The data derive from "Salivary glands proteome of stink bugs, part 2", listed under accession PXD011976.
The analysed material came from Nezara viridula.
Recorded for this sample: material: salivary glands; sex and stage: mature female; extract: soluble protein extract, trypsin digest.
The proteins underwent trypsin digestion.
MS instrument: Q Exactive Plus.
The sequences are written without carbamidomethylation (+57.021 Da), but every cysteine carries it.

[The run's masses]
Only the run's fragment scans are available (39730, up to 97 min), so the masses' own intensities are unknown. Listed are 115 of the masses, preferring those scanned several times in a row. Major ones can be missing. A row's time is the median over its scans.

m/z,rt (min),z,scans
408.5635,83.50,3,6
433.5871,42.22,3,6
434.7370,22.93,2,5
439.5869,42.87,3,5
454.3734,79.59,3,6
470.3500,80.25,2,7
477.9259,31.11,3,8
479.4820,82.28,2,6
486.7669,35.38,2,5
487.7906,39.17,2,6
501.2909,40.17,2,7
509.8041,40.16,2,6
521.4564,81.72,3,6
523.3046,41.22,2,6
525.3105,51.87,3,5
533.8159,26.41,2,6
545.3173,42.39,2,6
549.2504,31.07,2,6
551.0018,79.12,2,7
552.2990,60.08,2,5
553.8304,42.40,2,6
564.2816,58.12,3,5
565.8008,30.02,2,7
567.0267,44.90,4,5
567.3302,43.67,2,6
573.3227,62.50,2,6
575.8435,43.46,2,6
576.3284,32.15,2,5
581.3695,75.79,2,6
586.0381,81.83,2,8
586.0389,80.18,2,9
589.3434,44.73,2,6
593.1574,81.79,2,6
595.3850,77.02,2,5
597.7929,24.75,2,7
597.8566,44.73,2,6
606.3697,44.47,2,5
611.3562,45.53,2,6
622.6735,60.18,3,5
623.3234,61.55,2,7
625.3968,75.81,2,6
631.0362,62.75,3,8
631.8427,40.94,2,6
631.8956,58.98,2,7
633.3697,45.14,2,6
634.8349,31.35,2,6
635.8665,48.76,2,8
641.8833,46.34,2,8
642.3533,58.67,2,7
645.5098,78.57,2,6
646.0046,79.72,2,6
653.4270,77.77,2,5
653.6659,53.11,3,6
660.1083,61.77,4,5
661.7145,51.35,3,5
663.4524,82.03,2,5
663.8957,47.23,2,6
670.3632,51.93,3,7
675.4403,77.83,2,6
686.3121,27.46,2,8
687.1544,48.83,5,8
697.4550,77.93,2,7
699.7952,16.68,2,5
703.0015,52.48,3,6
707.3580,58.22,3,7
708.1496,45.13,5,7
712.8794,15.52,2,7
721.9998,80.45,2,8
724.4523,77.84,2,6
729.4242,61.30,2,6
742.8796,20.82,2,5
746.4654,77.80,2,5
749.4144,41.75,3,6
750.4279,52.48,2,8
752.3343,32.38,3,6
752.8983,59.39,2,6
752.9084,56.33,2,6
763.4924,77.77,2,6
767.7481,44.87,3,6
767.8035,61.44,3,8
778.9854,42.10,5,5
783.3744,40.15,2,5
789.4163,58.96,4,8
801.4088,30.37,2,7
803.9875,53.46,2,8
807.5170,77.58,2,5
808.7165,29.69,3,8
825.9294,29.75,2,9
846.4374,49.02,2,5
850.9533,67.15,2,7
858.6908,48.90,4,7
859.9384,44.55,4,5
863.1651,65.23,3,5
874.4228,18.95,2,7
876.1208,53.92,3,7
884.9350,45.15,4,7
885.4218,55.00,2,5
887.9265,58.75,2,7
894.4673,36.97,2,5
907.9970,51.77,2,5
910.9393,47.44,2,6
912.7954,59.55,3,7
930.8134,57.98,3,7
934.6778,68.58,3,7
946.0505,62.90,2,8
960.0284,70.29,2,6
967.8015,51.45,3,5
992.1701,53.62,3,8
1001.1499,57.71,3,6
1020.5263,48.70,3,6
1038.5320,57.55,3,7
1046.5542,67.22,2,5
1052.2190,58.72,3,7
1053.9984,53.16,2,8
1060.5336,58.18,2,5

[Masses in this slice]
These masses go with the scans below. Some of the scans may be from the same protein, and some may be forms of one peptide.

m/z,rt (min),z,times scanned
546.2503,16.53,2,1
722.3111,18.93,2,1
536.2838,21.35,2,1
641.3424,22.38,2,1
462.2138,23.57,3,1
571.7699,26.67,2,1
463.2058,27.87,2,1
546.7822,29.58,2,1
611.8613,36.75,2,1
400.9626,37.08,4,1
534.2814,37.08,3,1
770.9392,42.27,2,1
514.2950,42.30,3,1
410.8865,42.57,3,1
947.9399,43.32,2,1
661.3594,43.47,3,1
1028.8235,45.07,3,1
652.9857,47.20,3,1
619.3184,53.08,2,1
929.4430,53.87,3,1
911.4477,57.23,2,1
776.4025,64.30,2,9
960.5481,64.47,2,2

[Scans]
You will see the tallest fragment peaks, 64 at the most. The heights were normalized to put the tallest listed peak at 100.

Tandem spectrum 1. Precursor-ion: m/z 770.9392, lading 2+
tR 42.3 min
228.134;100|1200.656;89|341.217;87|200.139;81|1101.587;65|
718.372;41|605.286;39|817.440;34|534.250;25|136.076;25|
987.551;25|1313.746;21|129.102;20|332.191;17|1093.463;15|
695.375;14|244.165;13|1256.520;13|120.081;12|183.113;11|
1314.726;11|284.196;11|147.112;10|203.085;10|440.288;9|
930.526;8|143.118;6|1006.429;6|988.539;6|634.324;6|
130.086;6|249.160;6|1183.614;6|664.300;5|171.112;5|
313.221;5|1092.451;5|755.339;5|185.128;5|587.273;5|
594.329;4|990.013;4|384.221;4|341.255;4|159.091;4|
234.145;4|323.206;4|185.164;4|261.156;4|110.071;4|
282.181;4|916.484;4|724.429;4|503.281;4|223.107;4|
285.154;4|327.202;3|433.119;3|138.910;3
Best candidate: NLIVNGLVLASDGQK (secure, 99%)
From: Isoleucine--tRNA ligase, cytoplasmic (NEZAVI_LOCUS10695, A0A9P0HGT8)
Annotated peaks: 228.134 [b2], 1200.656 [y12], 341.217 [b3], 200.139 [a2], 1101.587 [y11], 718.372 [y7], 605.286 [y6], 817.440 [y8], 534.250 [y5], 987.551 [y10], 1313.746 [y13], 129.102 [y1-H2O], 332.191 [y3], 284.196 [VLA internal], 147.112 [y1], 440.288 [b4], 930.526 [y9], 143.118 [GL-CO internal], 130.086 [y1-NH3], 171.112 [GL internal], 313.221 [a3], 185.128 [LA internal], 587.273 [y6-H2O], 594.329 [b6-NH3], 384.221 [IVNG internal], 323.206 [b3-H2O], 724.429 [b7], 285.154 [NGL internal], 327.202 [IVN internal]

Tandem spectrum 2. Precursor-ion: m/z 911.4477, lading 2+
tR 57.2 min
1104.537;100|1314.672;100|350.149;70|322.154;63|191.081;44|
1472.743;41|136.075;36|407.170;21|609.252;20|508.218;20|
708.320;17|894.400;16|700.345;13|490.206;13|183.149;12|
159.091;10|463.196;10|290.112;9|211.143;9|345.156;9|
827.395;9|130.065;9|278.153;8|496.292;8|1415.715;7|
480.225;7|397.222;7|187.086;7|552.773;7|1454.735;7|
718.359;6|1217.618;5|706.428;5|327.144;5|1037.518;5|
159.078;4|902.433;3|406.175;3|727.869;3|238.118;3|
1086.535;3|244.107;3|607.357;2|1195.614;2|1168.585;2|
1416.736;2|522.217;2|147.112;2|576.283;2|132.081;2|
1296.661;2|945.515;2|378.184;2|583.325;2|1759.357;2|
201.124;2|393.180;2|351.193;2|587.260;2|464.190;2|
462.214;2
Best candidate: YWGTPIPLWVSEDMK (secure, 99%)
From: Isoleucine--tRNA ligase, cytoplasmic (NEZAVI_LOCUS10695, A0A9P0HGT8)
Annotated peaks: 1104.537 [y9], 1314.672 [y11], 350.149 [b2], 322.154 [a2], 1472.743 [y13], 136.075 [Imm-Y], 407.170 [b3], 609.252 [y5], 508.218 [b4], 708.320 [y6], 894.400 [y7], 700.345 [b6-H2O], 490.206 [b4-H2O], 183.149 [PI-CO internal], 159.091 [Imm-W], 211.143 [PI internal], 345.156 [WGT internal], 278.153 [y2], 496.292 [PLWV internal], 1415.715 [y12], 480.225 [a4], 397.222 [PLW internal], 552.773 [y9++], 1454.735 [y13-H2O], 718.359 [b6], 1217.618 [y10], 706.428 [PIPLWV internal], 327.144 [WGT-H2O internal], 902.433 [precursor-H2O++], 727.869 [y13-H2O++], 1086.535 [y9-H2O], 244.107 [WG internal], 607.357 [PIPLW internal], 522.217 [y4], 147.112 [y1], 1296.661 [y11-H2O], 583.325 [PLWVS internal], 393.180 [y3], 587.260 [b5-H2O]

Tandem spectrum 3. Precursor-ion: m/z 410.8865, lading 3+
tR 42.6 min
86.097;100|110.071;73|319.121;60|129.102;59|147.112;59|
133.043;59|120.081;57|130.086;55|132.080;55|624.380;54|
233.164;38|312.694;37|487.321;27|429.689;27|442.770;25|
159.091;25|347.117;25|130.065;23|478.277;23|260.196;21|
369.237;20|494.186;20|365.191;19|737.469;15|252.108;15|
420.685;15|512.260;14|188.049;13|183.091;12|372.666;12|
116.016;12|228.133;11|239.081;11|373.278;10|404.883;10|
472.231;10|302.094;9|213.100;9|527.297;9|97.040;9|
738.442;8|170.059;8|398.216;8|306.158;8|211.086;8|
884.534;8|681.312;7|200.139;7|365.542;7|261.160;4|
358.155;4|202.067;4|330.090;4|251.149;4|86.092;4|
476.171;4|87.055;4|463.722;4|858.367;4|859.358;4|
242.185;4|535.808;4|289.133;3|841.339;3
Best candidate: CWFIHNLLK (secure, 99%)
From: Ubiquitin-fold modifier-conjugating enzyme 1 (NEZAVI_LOCUS548, A0A9P0GV68)
Annotated peaks: 86.097 [Imm-L/I], 110.071 [Imm-H], 319.121 [a2], 129.102 [y1-H2O], 147.112 [y1], 133.043 [a1], 120.081 [Imm-F], 130.086 [y1-NH3], 624.380 [y5], 233.164 [FI-CO internal], 312.694 [y5++], 487.321 [y4], 429.689 [b6++], 442.770 [y7++], 159.091 [Imm-W], 347.117 [b2], 478.277 [IHNL internal], 260.196 [y2], 369.237 [y6++], 494.186 [b3], 365.191 [IHN internal], 737.469 [y6], 252.108 [HN internal], 420.685 [b6-H2O++], 512.260 [FIHN internal], 372.666 [b5++], 228.133 [NL internal], 373.278 [y3], 404.883 [precursor-H2O+++], 527.297 [y8-NH3++], 398.216 [FIH internal], 884.534 [y7], 200.139 [NL-CO internal], 261.160 [FI internal], 251.149 [IH internal], 476.171 [b3-H2O], 87.055 [Imm-N], 858.367 [b6], 242.185 [y2-H2O], 535.808 [y8++], 841.339 [b6-NH3]

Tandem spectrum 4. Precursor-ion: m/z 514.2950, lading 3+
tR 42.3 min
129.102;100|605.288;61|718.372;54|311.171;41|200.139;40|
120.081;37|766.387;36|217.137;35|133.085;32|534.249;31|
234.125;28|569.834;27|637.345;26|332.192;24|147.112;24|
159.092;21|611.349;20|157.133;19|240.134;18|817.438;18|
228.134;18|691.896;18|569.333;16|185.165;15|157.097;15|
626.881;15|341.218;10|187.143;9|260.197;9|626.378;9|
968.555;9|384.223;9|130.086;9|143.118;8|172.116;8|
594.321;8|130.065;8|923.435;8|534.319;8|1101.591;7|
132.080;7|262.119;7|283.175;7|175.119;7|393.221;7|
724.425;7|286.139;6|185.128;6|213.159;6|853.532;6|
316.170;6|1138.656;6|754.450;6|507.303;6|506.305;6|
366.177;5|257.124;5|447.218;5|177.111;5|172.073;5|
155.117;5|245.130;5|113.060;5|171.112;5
Same neutral mass as scan 1, in a different charge state and at about the same time. The peaks in common include scan 1's b7, y1, y3, y5, y6, y7, y8 and y11.
Best candidate: NLIVNGLVLASDGQK (secure, 99%)
From: Isoleucine--tRNA ligase, cytoplasmic (NEZAVI_LOCUS10695, A0A9P0HGT8)
Annotated peaks: 129.102 [y1-H2O], 605.288 [y6], 718.372 [y7], 200.139 [a2], 534.249 [y5], 332.192 [y3], 147.112 [y1], 611.349 [b6], 817.438 [y8], 228.134 [b2], 341.218 [b3], 384.223 [IVNG internal], 130.086 [y1-NH3], 594.321 [b6-NH3], 1101.591 [y11], 724.425 [b7], 447.218 [y4]

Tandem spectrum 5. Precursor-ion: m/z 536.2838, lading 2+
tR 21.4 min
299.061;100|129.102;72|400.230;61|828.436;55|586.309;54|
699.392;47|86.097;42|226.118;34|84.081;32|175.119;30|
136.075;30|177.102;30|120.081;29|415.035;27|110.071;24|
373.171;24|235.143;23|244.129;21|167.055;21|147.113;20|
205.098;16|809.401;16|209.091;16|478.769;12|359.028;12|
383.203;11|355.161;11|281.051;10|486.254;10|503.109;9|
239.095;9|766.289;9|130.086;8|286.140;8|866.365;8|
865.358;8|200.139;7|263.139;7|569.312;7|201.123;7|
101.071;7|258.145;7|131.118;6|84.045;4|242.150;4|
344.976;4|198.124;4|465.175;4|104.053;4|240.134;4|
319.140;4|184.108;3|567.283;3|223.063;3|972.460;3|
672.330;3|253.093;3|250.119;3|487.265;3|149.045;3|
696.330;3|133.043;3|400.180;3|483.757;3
Best candidate: DKELWPQR (secure, 99%)
From: Ubiquitin-fold modifier-conjugating enzyme 1 (NEZAVI_LOCUS548, A0A9P0GV68)
Annotated peaks: 400.230 [y3], 828.436 [y6], 586.309 [y4], 699.392 [y5], 86.097 [Imm-L/I], 226.118 [b2-H2O], 84.081 [Imm-K-NH3], 175.119 [y1], 373.171 [b3], 244.129 [b2], 478.769 [y7++], 383.203 [y3-NH3], 355.161 [b3-H2O], 486.254 [b4], 101.071 [Imm-Q], 84.045 [Imm-E-H2O], 672.330 [b5]

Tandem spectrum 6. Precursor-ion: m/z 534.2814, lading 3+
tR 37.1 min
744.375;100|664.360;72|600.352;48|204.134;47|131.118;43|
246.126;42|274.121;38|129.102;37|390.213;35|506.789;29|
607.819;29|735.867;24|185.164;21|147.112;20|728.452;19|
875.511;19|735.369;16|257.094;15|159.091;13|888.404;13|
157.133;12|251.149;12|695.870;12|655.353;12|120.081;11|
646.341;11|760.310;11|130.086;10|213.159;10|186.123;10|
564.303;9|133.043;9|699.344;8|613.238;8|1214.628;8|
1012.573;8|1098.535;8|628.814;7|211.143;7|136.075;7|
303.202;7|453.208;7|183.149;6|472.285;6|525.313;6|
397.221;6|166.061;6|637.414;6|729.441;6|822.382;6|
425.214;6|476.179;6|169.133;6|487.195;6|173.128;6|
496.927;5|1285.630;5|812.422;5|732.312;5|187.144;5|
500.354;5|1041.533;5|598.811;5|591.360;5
Best candidate: ICLSDHFKPLWGK (secure, 99%)
From: Ubiquitin-fold modifier-conjugating enzyme 1 (NEZAVI_LOCUS548, A0A9P0GV68)
Annotated peaks: 744.375 [y12++], 664.360 [y11++], 600.352 [y5], 204.134 [y2], 246.126 [a2], 274.121 [b2], 129.102 [y1-H2O], 390.213 [y3], 506.789 [y8++], 607.819 [y10++], 735.867 [y12-NH3++], 147.112 [y1], 875.511 [y7], 735.369 [y12-H2O++], 159.091 [Imm-W], 655.353 [y11-H2O++], 120.081 [Imm-F], 130.086 [y1-NH3], 186.123 [y2-H2O], 564.303 [y9++], 133.043 [Imm-C(cam)], 1214.628 [y10], 1012.573 [y8], 1098.535 [b9], 211.143 [PL internal], 453.208 [LSDH internal], 183.149 [PL-CO internal], 397.221 [PLW internal], 476.179 [CLSD internal], 487.195 [SDHF internal], 598.811 [y10-H2O++]

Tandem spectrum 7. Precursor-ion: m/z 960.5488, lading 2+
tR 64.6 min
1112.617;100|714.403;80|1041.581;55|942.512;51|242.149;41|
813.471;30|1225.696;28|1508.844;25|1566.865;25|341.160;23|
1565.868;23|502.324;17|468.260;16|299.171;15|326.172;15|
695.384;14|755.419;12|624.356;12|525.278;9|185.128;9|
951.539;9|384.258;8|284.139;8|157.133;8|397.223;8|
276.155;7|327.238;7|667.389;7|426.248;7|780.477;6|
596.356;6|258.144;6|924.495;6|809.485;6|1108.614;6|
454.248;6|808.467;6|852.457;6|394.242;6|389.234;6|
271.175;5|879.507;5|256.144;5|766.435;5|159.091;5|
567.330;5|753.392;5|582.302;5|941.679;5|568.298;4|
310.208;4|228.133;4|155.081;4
Best candidate: ALGLGPWLAVEVPDLIEK (secure, 99%)
From: Ubiquitin-fold modifier-conjugating enzyme 1 (NEZAVI_LOCUS548, A0A9P0GV68)
Annotated peaks: 1112.617 [y10], 714.403 [y6], 1041.581 [y9], 942.512 [y8], 242.149 [b3], 813.471 [y7], 1225.696 [y11], 1508.844 [y13], 1566.865 [y14 isotope], 341.160 [GPW internal], 1565.868 [y14], 502.324 [y4], 468.260 [PWLA internal], 326.172 [EVP internal], 695.384 [b7], 185.128 [b2], 951.539 [precursor-H2O++], 284.139 [PW internal], 157.133 [a2], 397.223 [PWL internal], 276.155 [y2], 667.389 [a7], 780.477 [a8], 258.144 [y2-H2O], 924.495 [y8-H2O], 454.248 [LGPW internal], 808.467 [b8], 394.242 [b5-H2O], 389.234 [y3], 879.507 [b9], 256.144 [PW-CO internal], 159.091 [Imm-W], 567.330 [PWLAV internal], 568.298 [PDLIE internal], 228.133 [GLG internal], 155.081 [GP internal]

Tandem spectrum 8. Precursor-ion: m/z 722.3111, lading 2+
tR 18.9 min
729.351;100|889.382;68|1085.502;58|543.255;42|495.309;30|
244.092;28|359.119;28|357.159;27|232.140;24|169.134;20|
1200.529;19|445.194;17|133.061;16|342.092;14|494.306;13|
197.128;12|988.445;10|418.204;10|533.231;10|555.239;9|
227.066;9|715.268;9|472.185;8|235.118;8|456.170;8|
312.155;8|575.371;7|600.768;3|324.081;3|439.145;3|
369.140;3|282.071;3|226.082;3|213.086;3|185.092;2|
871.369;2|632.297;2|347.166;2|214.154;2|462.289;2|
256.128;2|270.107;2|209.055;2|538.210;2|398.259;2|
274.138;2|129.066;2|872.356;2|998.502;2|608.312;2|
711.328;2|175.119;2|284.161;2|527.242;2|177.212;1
Best candidate: DQDPVCPVDADGR (secure, 99%)
From: Isoleucine--tRNA ligase, cytoplasmic (NEZAVI_LOCUS10695, A0A9P0HGT8)
Annotated peaks: 729.351 [y7], 889.382 [y8], 1085.502 [y10], 543.255 [y10++], 244.092 [b2], 359.119 [b3], 357.159 [PVC internal], 232.140 [y2], 169.134 [PV-CO internal], 1200.529 [y11], 445.194 [y8++], 342.092 [b3-NH3], 197.128 [PV internal], 988.445 [y9], 418.204 [y4], 533.231 [y5], 555.239 [b5], 227.066 [b2-NH3], 715.268 [b6], 472.185 [DPVC internal], 456.170 [b4], 312.155 [DPV internal], 600.768 [y11++], 439.145 [b4-NH3], 226.082 [b2-H2O], 213.086 [DP internal], 185.092 [DP-CO internal], 871.369 [y8-H2O], 632.297 [y6], 347.166 [y3], 538.210 [b5-NH3], 872.356 [y8-NH3], 175.119 [y1], 527.242 [a5]

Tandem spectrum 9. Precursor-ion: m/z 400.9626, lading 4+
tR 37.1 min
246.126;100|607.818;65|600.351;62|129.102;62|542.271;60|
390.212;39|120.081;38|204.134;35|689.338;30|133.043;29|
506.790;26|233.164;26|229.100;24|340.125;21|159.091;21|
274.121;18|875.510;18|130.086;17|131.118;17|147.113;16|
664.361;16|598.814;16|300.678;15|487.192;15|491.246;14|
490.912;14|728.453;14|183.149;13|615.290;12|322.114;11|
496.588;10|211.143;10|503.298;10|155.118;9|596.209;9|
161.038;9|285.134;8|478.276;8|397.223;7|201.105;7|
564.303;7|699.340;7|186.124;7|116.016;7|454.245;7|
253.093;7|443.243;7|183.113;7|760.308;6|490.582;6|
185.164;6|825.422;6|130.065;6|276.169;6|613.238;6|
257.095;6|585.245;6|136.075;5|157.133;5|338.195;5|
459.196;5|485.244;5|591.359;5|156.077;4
The same neutral mass as scan 6, in a different charge state and at about the same time. The peaks in common include that scan's y2, y3, y5, y7, y8++, y9++, y10++ and y11++.
Best candidate: ICLSDHFKPLWGK (secure, 99%)
From: Ubiquitin-fold modifier-conjugating enzyme 1 (NEZAVI_LOCUS548, A0A9P0GV68)
Annotated peaks: 246.126 [a2], 607.818 [y10++], 600.351 [y5], 129.102 [y1-H2O], 390.212 [y3], 120.081 [Imm-F], 204.134 [y2], 133.043 [Imm-C(cam)], 506.790 [y8++], 340.125 [SDH internal], 159.091 [Imm-W], 274.121 [b2], 875.510 [y7], 130.086 [y1-NH3], 147.113 [y1], 664.361 [y11++], 598.814 [y10-H2O++], 300.678 [y5++], 487.192 [SDHF internal], 183.149 [PL-CO internal], 322.114 [SDH-H2O internal], 496.588 [y12+++], 211.143 [PL internal], 503.298 [y4], 285.134 [HF internal], 397.223 [PLW internal], 564.303 [y9++], 186.124 [y2-H2O], 454.245 [PLWG internal], 253.093 [DH internal], 443.243 [y11+++], 276.169 [FK internal], 338.195 [y8+++]

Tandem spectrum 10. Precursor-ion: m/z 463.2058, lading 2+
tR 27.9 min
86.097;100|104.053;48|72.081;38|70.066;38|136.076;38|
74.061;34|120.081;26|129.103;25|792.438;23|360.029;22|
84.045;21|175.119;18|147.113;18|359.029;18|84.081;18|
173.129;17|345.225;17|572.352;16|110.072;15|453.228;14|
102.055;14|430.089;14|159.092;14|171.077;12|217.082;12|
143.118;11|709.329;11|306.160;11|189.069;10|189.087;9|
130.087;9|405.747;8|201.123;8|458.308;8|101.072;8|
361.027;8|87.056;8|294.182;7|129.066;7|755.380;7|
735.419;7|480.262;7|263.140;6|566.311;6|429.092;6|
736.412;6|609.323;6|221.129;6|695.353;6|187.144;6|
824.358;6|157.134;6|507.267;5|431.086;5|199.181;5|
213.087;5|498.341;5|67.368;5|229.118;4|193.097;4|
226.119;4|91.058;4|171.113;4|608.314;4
Best candidate: TDNDWFK (secure, 99%)
From: Ubiquitin-fold modifier-conjugating enzyme 1 (NEZAVI_LOCUS548, A0A9P0GV68)
Annotated peaks: 74.061 [a1], 120.081 [Imm-F], 129.103 [y1-H2O], 147.113 [y1], 84.081 [Imm-K-NH3], 159.092 [Imm-W], 217.082 [b2], 709.329 [y5], 189.087 [a2], 130.087 [y1-NH3], 87.056 [Imm-N], 294.182 [y2], 480.262 [y3], 824.358 [y6]

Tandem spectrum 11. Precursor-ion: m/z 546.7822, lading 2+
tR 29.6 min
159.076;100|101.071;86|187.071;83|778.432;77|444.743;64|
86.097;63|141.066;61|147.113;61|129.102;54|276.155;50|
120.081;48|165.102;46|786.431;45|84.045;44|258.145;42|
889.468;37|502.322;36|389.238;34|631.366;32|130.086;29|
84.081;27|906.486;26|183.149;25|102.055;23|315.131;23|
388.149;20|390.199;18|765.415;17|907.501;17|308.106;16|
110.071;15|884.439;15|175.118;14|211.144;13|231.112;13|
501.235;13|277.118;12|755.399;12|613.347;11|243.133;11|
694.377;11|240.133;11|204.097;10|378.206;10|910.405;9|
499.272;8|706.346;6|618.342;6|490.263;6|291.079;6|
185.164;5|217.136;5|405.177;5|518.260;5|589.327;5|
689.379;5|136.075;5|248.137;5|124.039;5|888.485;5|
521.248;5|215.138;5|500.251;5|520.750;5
Best candidate: GEQFELIEK (secure, 99%)
From: Isoleucine--tRNA ligase, cytoplasmic (NEZAVI_LOCUS10695, A0A9P0HGT8)
Annotated peaks: 159.076 [a2], 101.071 [Imm-Q], 187.071 [b2], 778.432 [y6], 444.743 [y7-H2O++], 86.097 [Imm-L/I], 147.113 [y1], 129.102 [y1-H2O], 276.155 [y2], 120.081 [Imm-F], 84.045 [Imm-E-H2O], 258.145 [y2-H2O], 889.468 [y7-NH3], 502.322 [y4], 389.238 [y3], 631.366 [y5], 130.086 [y1-NH3], 84.081 [Imm-K-NH3], 906.486 [y7], 102.055 [Imm-E], 315.131 [b3], 390.199 [FEL internal], 277.118 [FE internal], 243.133 [EL internal], 405.177 [EQF internal], 518.260 [QFEL internal], 888.485 [y7-H2O], 215.138 [EL-CO internal]

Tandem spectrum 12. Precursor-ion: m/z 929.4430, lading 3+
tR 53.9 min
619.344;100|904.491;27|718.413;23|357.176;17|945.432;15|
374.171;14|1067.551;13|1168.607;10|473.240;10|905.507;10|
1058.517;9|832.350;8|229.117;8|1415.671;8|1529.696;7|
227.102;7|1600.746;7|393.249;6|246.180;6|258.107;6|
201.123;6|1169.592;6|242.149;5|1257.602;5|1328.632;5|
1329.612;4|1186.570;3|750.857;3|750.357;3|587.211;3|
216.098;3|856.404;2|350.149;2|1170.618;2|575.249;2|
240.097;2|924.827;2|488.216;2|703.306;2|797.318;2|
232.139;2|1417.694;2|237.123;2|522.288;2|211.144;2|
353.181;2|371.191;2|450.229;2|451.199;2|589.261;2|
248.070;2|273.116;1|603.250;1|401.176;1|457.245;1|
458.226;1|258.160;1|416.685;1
Best candidate: VEQMSQELLQANSCTYWVPEFVK (secure, 99%)
From: Isoleucine--tRNA ligase, cytoplasmic (NEZAVI_LOCUS10695, A0A9P0HGT8)
Annotated peaks: 619.344 [y5], 904.491 [y7], 718.413 [y6], 357.176 [b3], 945.432 [b8], 374.171 [PEF internal], 1067.551 [y8], 1168.607 [y9], 473.240 [VPEF internal], 1058.517 [b9], 832.350 [b7], 229.117 [b2], 1415.671 [y11], 1529.696 [y12], 227.102 [PE internal], 1600.746 [y13], 393.249 [y3], 246.180 [y2], 258.107 [EQ internal], 201.123 [a2], 242.149 [LQ internal], 1257.602 [b11], 1328.632 [y10], 1186.570 [b10], 216.098 [SQ internal], 350.149 [YW internal], 575.249 [b5], 240.097 [EQ-H2O internal], 488.216 [b4], 703.306 [b6], 522.288 [y4], 353.181 [QEL-H2O internal], 371.191 [QEL internal], 451.199 [TYW internal], 248.070 [SC internal], 401.176 [QANS internal], 458.226 [SQEL internal]

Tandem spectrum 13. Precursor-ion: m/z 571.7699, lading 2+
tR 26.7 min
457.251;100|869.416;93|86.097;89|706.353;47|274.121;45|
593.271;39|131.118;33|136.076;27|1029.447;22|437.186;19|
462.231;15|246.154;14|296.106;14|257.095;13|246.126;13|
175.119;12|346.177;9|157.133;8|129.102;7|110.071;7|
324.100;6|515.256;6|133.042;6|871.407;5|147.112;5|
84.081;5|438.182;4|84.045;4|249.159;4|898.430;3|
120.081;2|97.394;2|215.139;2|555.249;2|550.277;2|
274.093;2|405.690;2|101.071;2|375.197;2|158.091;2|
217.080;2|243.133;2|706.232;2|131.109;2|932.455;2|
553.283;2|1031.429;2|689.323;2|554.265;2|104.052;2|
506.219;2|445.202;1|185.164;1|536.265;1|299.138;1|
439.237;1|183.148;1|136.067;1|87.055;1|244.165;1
Best candidate: ICYIMSEAR (secure, 99%)
From: Isoleucine--tRNA ligase, cytoplasmic (NEZAVI_LOCUS10695, A0A9P0HGT8)
Annotated peaks: 869.416 [y7], 86.097 [Imm-L/I], 706.353 [y6], 274.121 [b2], 593.271 [y5], 136.076 [Imm-Y], 1029.447 [y8], 437.186 [b3], 462.231 [y4], 246.154 [y2], 296.106 [CY-CO internal], 246.126 [a2], 175.119 [y1], 324.100 [CY internal], 133.042 [Imm-C(cam)], 84.045 [Imm-E-H2O], 375.197 [y3], 158.091 [y1-NH3], 217.080 [SE internal], 689.323 [y6-NH3], 104.052 [Imm-M], 506.219 [y8-H2O++], 445.202 [y4-NH3]

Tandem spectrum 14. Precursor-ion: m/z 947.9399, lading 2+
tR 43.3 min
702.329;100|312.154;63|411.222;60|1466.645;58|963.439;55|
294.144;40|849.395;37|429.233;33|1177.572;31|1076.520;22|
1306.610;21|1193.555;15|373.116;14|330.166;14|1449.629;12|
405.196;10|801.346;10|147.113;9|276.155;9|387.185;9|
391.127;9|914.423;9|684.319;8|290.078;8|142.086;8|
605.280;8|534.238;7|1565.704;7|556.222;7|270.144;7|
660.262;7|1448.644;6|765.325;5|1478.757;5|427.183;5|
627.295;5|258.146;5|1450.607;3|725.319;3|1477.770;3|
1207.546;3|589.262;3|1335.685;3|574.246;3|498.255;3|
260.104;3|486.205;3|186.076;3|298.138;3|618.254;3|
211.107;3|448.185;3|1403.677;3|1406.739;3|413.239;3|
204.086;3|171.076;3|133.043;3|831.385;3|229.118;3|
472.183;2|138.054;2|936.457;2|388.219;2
Best candidate: (+42.01)-VSTVCETINFPAEEEK (secure, 99%)
From: Isoleucine--tRNA ligase, cytoplasmic (NEZAVI_LOCUS10695, A0A9P0HGT8)
Annotated peaks: 702.329 [y6], 312.154 [b3-H2O], 411.222 [b4-H2O], 1466.645 [y12], 963.439 [y8], 849.395 [y7], 429.233 [b4], 1177.572 [y10], 1076.520 [y9], 1306.610 [y11], 1193.555 [b10], 373.116 [CET-H2O internal], 330.166 [b3], 1449.629 [y12-NH3], 405.196 [y3], 801.346 [b7-H2O], 147.113 [y1], 276.155 [y2], 387.185 [y3-H2O], 391.127 [CET internal], 914.423 [b8-H2O], 684.319 [y6-H2O], 290.078 [CE internal], 142.086 [b1], 605.280 [y5], 534.238 [y4], 1565.704 [y13], 556.222 [PAEEE internal], 1448.644 [y12-H2O], 427.183 [PAEE internal], 258.146 [y2-H2O], 725.319 [y12-NH3++], 589.262 [b5], 260.104 [VC internal], 298.138 [PAE internal], 211.107 [b2-H2O], 448.185 [STVC internal], 133.043 [Imm-C(cam)], 831.385 [y7-H2O], 229.118 [b2]

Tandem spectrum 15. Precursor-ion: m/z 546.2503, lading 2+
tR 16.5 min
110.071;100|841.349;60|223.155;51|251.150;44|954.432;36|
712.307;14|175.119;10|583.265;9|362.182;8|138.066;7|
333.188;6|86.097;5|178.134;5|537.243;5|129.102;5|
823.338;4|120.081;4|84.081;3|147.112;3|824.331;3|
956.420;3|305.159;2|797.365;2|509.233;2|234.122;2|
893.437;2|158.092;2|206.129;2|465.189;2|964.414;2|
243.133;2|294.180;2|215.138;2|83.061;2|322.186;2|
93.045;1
Best candidate: HLEETCFR (secure, 99%)
From: Isoleucine--tRNA ligase, cytoplasmic (NEZAVI_LOCUS10695, A0A9P0HGT8)
Annotated peaks: 110.071 [Imm-H], 841.349 [y6], 223.155 [a2], 251.150 [b2], 954.432 [y7], 712.307 [y5], 175.119 [y1], 583.265 [y4], 362.182 [b3-H2O], 86.097 [Imm-L/I], 537.243 [precursor-H2O++], 823.338 [y6-H2O], 120.081 [Imm-F], 305.159 [y2-NH3], 509.233 [b4], 158.092 [y1-NH3], 465.189 [y3-NH3], 243.133 [LE internal], 215.138 [LE-CO internal], 322.186 [y2]

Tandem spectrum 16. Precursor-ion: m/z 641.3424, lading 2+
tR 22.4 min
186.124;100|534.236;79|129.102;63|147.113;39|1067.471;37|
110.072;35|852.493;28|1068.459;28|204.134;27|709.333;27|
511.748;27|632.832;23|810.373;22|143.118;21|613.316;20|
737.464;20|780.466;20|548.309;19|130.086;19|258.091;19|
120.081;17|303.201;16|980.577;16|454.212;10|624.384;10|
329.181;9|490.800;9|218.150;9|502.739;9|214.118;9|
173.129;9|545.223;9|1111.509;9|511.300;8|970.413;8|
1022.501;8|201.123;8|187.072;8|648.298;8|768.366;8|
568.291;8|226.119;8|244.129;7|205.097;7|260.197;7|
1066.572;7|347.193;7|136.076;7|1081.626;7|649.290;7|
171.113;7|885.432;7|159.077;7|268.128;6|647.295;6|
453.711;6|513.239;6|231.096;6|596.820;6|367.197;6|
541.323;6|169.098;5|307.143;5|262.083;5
Best candidate: DADKDIINHLK (secure, 99%)
From: Isoleucine--tRNA ligase, cytoplasmic (NEZAVI_LOCUS10695, A0A9P0HGT8)
Annotated peaks: 129.102 [y1-H2O], 147.113 [y1], 110.072 [Imm-H], 852.493 [y7], 511.748 [b9++], 632.832 [precursor-NH3++], 737.464 [y6], 548.309 [y9++], 130.086 [y1-NH3], 980.577 [y8], 624.384 [y5], 490.800 [y8++], 502.739 [b9-H2O++], 545.223 [b5], 511.300 [y4], 1022.501 [b9], 187.072 [b2], 568.291 [b10++], 260.197 [y2], 885.432 [b8], 159.077 [a2]

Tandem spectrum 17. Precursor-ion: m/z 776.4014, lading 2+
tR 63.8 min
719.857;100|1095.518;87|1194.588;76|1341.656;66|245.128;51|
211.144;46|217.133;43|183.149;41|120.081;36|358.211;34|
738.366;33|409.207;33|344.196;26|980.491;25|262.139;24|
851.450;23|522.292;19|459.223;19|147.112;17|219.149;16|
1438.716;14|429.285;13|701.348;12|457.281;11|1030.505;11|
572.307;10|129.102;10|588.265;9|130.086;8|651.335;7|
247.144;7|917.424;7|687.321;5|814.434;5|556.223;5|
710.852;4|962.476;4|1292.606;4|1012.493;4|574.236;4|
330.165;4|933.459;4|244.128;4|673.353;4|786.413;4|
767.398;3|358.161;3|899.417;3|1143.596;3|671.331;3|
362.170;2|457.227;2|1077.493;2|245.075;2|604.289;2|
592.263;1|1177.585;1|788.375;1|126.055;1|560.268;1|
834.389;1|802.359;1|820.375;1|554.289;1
Best candidate: LESNKEGTRWFGK (uncertain, 40%); alternatively anything else (uncertain, 60%)
From: Ubiquitin-fold modifier-conjugating enzyme 1 (NEZAVI_LOCUS548, A0A9P0GV68), if the peptide is right
Annotated peaks: 719.857 [y12++], 120.081 [Imm-F], 980.491 [y8], 851.450 [y7], 459.223 [ESNK internal], 147.112 [y1], 1438.716 [y12], 701.348 [b6], 572.307 [b5], 129.102 [y1-H2O], 130.086 [y1-NH3], 710.852 [y12-H2O++], 962.476 [y8-H2O], 330.165 [b3], 673.353 [a6], 767.398 [precursor-H2O++], 554.289 [b5-H2O]

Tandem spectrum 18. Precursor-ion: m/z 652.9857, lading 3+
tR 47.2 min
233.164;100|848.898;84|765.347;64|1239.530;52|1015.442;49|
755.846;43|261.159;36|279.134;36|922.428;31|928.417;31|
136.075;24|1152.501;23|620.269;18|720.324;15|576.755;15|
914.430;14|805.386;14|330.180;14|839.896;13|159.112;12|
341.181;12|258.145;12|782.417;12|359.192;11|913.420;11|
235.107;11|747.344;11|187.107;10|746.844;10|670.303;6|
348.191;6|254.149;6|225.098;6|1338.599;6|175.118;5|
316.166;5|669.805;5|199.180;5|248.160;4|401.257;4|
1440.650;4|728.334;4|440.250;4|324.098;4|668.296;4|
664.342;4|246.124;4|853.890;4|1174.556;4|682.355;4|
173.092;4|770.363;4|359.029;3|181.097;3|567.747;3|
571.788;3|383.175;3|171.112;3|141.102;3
Best candidate: IFSVATVSHSYPFCWR (secure, 99%)
From: Isoleucine--tRNA ligase, cytoplasmic (NEZAVI_LOCUS10695, A0A9P0HGT8)
Annotated peaks: 233.164 [a2], 848.898 [y14++], 765.347 [y5], 1239.530 [y9], 1015.442 [y7], 755.846 [y12++], 261.159 [b2], 922.428 [y15++], 928.417 [y6], 136.075 [Imm-Y], 1152.501 [y8], 620.269 [y9++], 720.324 [y11++], 576.755 [y8++], 805.386 [y13++], 330.180 [b3-H2O], 839.896 [y14-H2O++], 159.112 [SV-CO internal], 258.145 [SVA internal], 359.192 [SVAT internal], 913.420 [y15-H2O++], 235.107 [FS internal], 747.344 [y12-H2O++ isotope], 187.107 [SV internal], 746.844 [y12-H2O++], 670.303 [y10++ isotope], 348.191 [b3], 225.098 [SH internal], 1338.599 [y10], 175.118 [y1], 669.805 [y10++], 668.296 [y4], 173.092 [AT internal], 567.747 [y8-H2O++], 383.175 [y5++], 171.112 [VA internal]

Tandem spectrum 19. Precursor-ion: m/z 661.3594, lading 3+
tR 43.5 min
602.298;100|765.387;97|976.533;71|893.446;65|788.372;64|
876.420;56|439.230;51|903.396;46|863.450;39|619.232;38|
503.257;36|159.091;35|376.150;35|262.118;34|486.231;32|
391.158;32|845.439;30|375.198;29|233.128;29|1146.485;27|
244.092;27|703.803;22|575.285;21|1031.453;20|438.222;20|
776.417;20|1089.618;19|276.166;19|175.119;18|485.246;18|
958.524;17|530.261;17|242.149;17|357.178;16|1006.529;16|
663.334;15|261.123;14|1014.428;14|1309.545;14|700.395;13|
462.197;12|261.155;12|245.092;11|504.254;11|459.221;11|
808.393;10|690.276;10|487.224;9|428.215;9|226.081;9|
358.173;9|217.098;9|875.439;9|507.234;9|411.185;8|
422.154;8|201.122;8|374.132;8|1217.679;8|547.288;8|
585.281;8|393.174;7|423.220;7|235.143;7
Best candidate: LKEEYISLIQYVQNNK (secure, 99%)
From: Ubiquitin-fold modifier-conjugating enzyme 1 (NEZAVI_LOCUS548, A0A9P0GV68)
Annotated peaks: 765.387 [y6], 976.533 [b8], 893.446 [y7], 876.420 [y7-NH3], 863.450 [b7], 503.257 [y4], 486.231 [y4-NH3], 845.439 [b7-H2O], 375.198 [y3], 776.417 [b6], 1089.618 [b9], 485.246 [y4-H2O], 958.524 [b8-H2O], 1006.529 [y8], 663.334 [b5], 261.155 [y2], 358.173 [y3-NH3], 422.154 [EEY internal], 1217.679 [b10], 423.220 [b7-H2O++]
Another precursor seems to contribute: FNELAPYDQDWYYTR, charge 3, m/z 660.96; its peaks: 175.119 [y1], 262.118 [b2], 276.166 [y2], 391.158 [b3], 439.230 [y3], 575.285 [b5], 788.372 [y5], 903.396 [y6], 1031.453 [y7], 1146.485 [y8], 1309.545 [y9]

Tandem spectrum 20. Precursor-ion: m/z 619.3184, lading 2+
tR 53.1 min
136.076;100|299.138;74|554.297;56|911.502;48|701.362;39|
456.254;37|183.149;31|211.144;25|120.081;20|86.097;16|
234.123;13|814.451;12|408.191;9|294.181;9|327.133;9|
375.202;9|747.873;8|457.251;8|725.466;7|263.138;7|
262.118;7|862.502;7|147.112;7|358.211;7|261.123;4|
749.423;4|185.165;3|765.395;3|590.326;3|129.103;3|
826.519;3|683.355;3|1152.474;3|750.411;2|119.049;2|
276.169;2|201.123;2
Best candidate: YYPLFPYFK (secure, 99%)
From: Isoleucine--tRNA ligase, cytoplasmic (NEZAVI_LOCUS10695, A0A9P0HGT8)
Annotated peaks: 136.076 [Imm-Y], 299.138 [a2], 554.297 [y4], 911.502 [y7], 701.362 [y5], 456.254 [y7++], 183.149 [PL-CO internal], 211.144 [PL internal], 120.081 [Imm-F], 86.097 [Imm-L/I], 814.451 [y6], 408.191 [FPY internal], 294.181 [y2], 327.133 [b2], 147.112 [y1], 358.211 [PLF internal], 261.123 [YP internal], 765.395 [PLFPYF internal], 129.103 [y1-H2O], 276.169 [y2-H2O]

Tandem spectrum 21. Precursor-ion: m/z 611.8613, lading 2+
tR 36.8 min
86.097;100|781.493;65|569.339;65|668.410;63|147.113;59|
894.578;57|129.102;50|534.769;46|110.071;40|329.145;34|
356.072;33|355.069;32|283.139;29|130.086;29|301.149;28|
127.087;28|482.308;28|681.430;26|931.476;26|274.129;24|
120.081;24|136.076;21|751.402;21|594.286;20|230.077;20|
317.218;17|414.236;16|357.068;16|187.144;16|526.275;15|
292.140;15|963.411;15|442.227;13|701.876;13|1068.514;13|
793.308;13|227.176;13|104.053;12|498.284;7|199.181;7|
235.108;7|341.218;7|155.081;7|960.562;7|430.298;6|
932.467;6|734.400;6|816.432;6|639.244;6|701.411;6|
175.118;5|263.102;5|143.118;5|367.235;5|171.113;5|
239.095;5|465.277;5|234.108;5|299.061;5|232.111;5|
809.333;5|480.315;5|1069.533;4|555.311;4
Best candidate: none found

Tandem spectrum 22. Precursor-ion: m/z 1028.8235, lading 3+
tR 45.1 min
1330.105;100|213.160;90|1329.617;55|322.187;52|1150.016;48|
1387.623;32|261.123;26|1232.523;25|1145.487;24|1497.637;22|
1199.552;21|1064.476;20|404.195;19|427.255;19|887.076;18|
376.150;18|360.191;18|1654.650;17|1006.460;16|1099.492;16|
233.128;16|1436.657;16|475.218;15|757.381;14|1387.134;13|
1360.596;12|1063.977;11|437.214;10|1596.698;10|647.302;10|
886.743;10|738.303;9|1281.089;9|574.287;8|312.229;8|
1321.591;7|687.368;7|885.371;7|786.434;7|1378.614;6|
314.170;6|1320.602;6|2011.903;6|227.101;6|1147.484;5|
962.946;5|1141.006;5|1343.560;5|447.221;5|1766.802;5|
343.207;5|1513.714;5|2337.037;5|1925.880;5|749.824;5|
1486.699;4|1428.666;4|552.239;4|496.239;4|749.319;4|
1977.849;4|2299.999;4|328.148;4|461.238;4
Best candidate: IVVDPYVTADSGTGIVHQSPYFGEDDFR (secure, 99%)
From: Isoleucine--tRNA ligase, cytoplasmic (NEZAVI_LOCUS10695, A0A9P0HGT8)
Annotated peaks: 213.160 [b2], 1329.617 [y24++], 322.187 [y2], 1150.016 [y21++], 261.123 [PY internal], 1232.523 [y10], 1145.487 [y9], 1497.637 [y12], 1199.552 [y22++], 1064.476 [y19++ isotope], 427.255 [b4], 376.150 [DPY internal], 360.191 [PYV internal], 1006.460 [y18++], 1099.492 [y20++], 233.128 [PY-CO internal], 1436.657 [y26++], 475.218 [VDPY internal], 1387.134 [y25++], 1360.596 [y11], 1063.977 [y19++], 437.214 [y3], 1596.698 [y13], 647.302 [PYVTAD internal], 738.303 [y6], 1281.089 [y23++], 312.229 [b3], 687.368 [b6], 885.371 [y7], 786.434 [b7], 1378.614 [y25-NH3++], 314.170 [VVD internal], 1320.602 [y24-H2O++], 2011.903 [y18], 962.946 [y17++], 1141.006 [y21-H2O++], 1343.560 [y11-NH3], 1766.802 [y15], 749.824 [y12++ isotope], 552.239 [y4], 749.319 [y12++], 461.238 [PYVT internal]

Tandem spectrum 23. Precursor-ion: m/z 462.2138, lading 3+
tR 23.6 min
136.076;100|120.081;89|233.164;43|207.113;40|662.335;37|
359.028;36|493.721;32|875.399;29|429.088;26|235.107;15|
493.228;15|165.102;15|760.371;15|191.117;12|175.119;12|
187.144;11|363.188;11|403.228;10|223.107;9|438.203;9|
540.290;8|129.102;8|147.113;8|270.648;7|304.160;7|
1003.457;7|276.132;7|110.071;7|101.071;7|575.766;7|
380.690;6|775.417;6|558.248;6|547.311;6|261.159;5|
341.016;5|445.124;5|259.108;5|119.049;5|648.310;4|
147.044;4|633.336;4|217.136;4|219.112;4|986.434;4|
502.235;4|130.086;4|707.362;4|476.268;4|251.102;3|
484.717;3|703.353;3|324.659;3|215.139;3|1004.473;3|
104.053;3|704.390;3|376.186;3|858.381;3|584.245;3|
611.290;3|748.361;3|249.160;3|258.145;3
Best candidate: YAFQN(+0.98)GYHVER (secure, 99%)
From: Isoleucine--tRNA ligase, cytoplasmic (NEZAVI_LOCUS10695, A0A9P0HGT8)
Annotated peaks: 136.076 [Imm-Y], 120.081 [Imm-F], 207.113 [a2], 493.721 [y8-NH3++], 875.399 [y7], 235.107 [b2], 493.228 [y8-H2O++], 760.371 [y6], 191.117 [AF-CO internal], 175.119 [y1], 403.228 [y3], 438.203 [y7++], 540.290 [y4], 270.648 [y4++], 304.160 [y2], 1003.457 [y8], 276.132 [FQ internal], 110.071 [Imm-H], 101.071 [Imm-Q], 575.766 [y9++], 380.690 [y6++], 219.112 [AF internal], 986.434 [y8-NH3], 502.235 [y8++], 703.353 [y5], 858.381 [y7-NH3], 611.290 [y10++]

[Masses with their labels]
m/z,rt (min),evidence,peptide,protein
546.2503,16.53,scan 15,HLEETCFR,"Isoleucine--tRNA ligase, cytoplasmic (A0A9P0HGT8)"
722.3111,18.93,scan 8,DQDPVCPVDADGR,"Isoleucine--tRNA ligase, cytoplasmic (A0A9P0HGT8)"
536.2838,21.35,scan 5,DKELWPQR,Ubiquitin-fold modifier-conjugating enzyme 1 (A0A9P0GV68)
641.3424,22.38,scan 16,DADKDIINHLK,"Isoleucine--tRNA ligase, cytoplasmic (A0A9P0HGT8)"
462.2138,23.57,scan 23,YAFQN(+0.98)GYHVER,"Isoleucine--tRNA ligase, cytoplasmic (A0A9P0HGT8)"
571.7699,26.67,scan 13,ICYIMSEAR,"Isoleucine--tRNA ligase, cytoplasmic (A0A9P0HGT8)"
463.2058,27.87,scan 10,TDNDWFK,Ubiquitin-fold modifier-conjugating enzyme 1 (A0A9P0GV68)
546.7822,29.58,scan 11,GEQFELIEK,"Isoleucine--tRNA ligase, cytoplasmic (A0A9P0HGT8)"
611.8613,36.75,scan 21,unassigned,-
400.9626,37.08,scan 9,ICLSDHFKPLWGK,Ubiquitin-fold modifier-conjugating enzyme 1 (A0A9P0GV68)
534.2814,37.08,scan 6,ICLSDHFKPLWGK,Ubiquitin-fold modifier-conjugating enzyme 1 (A0A9P0GV68)
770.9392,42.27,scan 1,NLIVNGLVLASDGQK,"Isoleucine--tRNA ligase, cytoplasmic (A0A9P0HGT8)"
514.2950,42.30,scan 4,NLIVNGLVLASDGQK,"Isoleucine--tRNA ligase, cytoplasmic (A0A9P0HGT8)"
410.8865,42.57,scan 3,CWFIHNLLK,Ubiquitin-fold modifier-conjugating enzyme 1 (A0A9P0GV68)
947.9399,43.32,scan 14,(+42.01)-VSTVCETINFPAEEEK,"Isoleucine--tRNA ligase, cytoplasmic (A0A9P0HGT8)"
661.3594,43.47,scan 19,LKEEYISLIQYVQNNK,Ubiquitin-fold modifier-conjugating enzyme 1 (A0A9P0GV68)
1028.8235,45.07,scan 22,IVVDPYVTADSGTGIVHQSPYFGEDDFR,"Isoleucine--tRNA ligase, cytoplasmic (A0A9P0HGT8)"
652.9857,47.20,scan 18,IFSVATVSHSYPFCWR,"Isoleucine--tRNA ligase, cytoplasmic (A0A9P0HGT8)"
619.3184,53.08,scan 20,YYPLFPYFK,"Isoleucine--tRNA ligase, cytoplasmic (A0A9P0HGT8)"
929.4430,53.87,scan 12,VEQMSQELLQANSCTYWVPEFVK,"Isoleucine--tRNA ligase, cytoplasmic (A0A9P0HGT8)"
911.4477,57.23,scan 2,YWGTPIPLWVSEDMK,"Isoleucine--tRNA ligase, cytoplasmic (A0A9P0HGT8)"
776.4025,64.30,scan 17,LESNKEGTRWFGK (only a guess),"Ubiquitin-fold modifier-conjugating enzyme 1 (A0A9P0GV68), if the peptide is right"
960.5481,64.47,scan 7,ALGLGPWLAVEVPDLIEK,Ubiquitin-fold modifier-conjugating enzyme 1 (A0A9P0GV68)

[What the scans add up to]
- Scans 1, 2, 4, 8, 11, 12, 13, 14, 15, 16, 18, 20, 22 and 23: 13 peptides of Isoleucine--tRNA ligase, cytoplasmic (NEZAVI_LOCUS10695, A0A9P0HGT8). These scans cover residues 2-17, 71-81, 254-262, 279-287, 298-342, 353-365, 380-390, 395-410, 427-449, 470-484 and 595-609 of its 1247 residues.
- Scans 3, 5, 6, 7, 9, 10 and 19: 6 peptides of Ubiquitin-fold modifier-conjugating enzyme 1 (NEZAVI_LOCUS548, A0A9P0GV68). These scans cover residues 23-46, 48-54, 68-76, 114-126 and 138-155 of its 166 residues. Scan 17 may belong here too.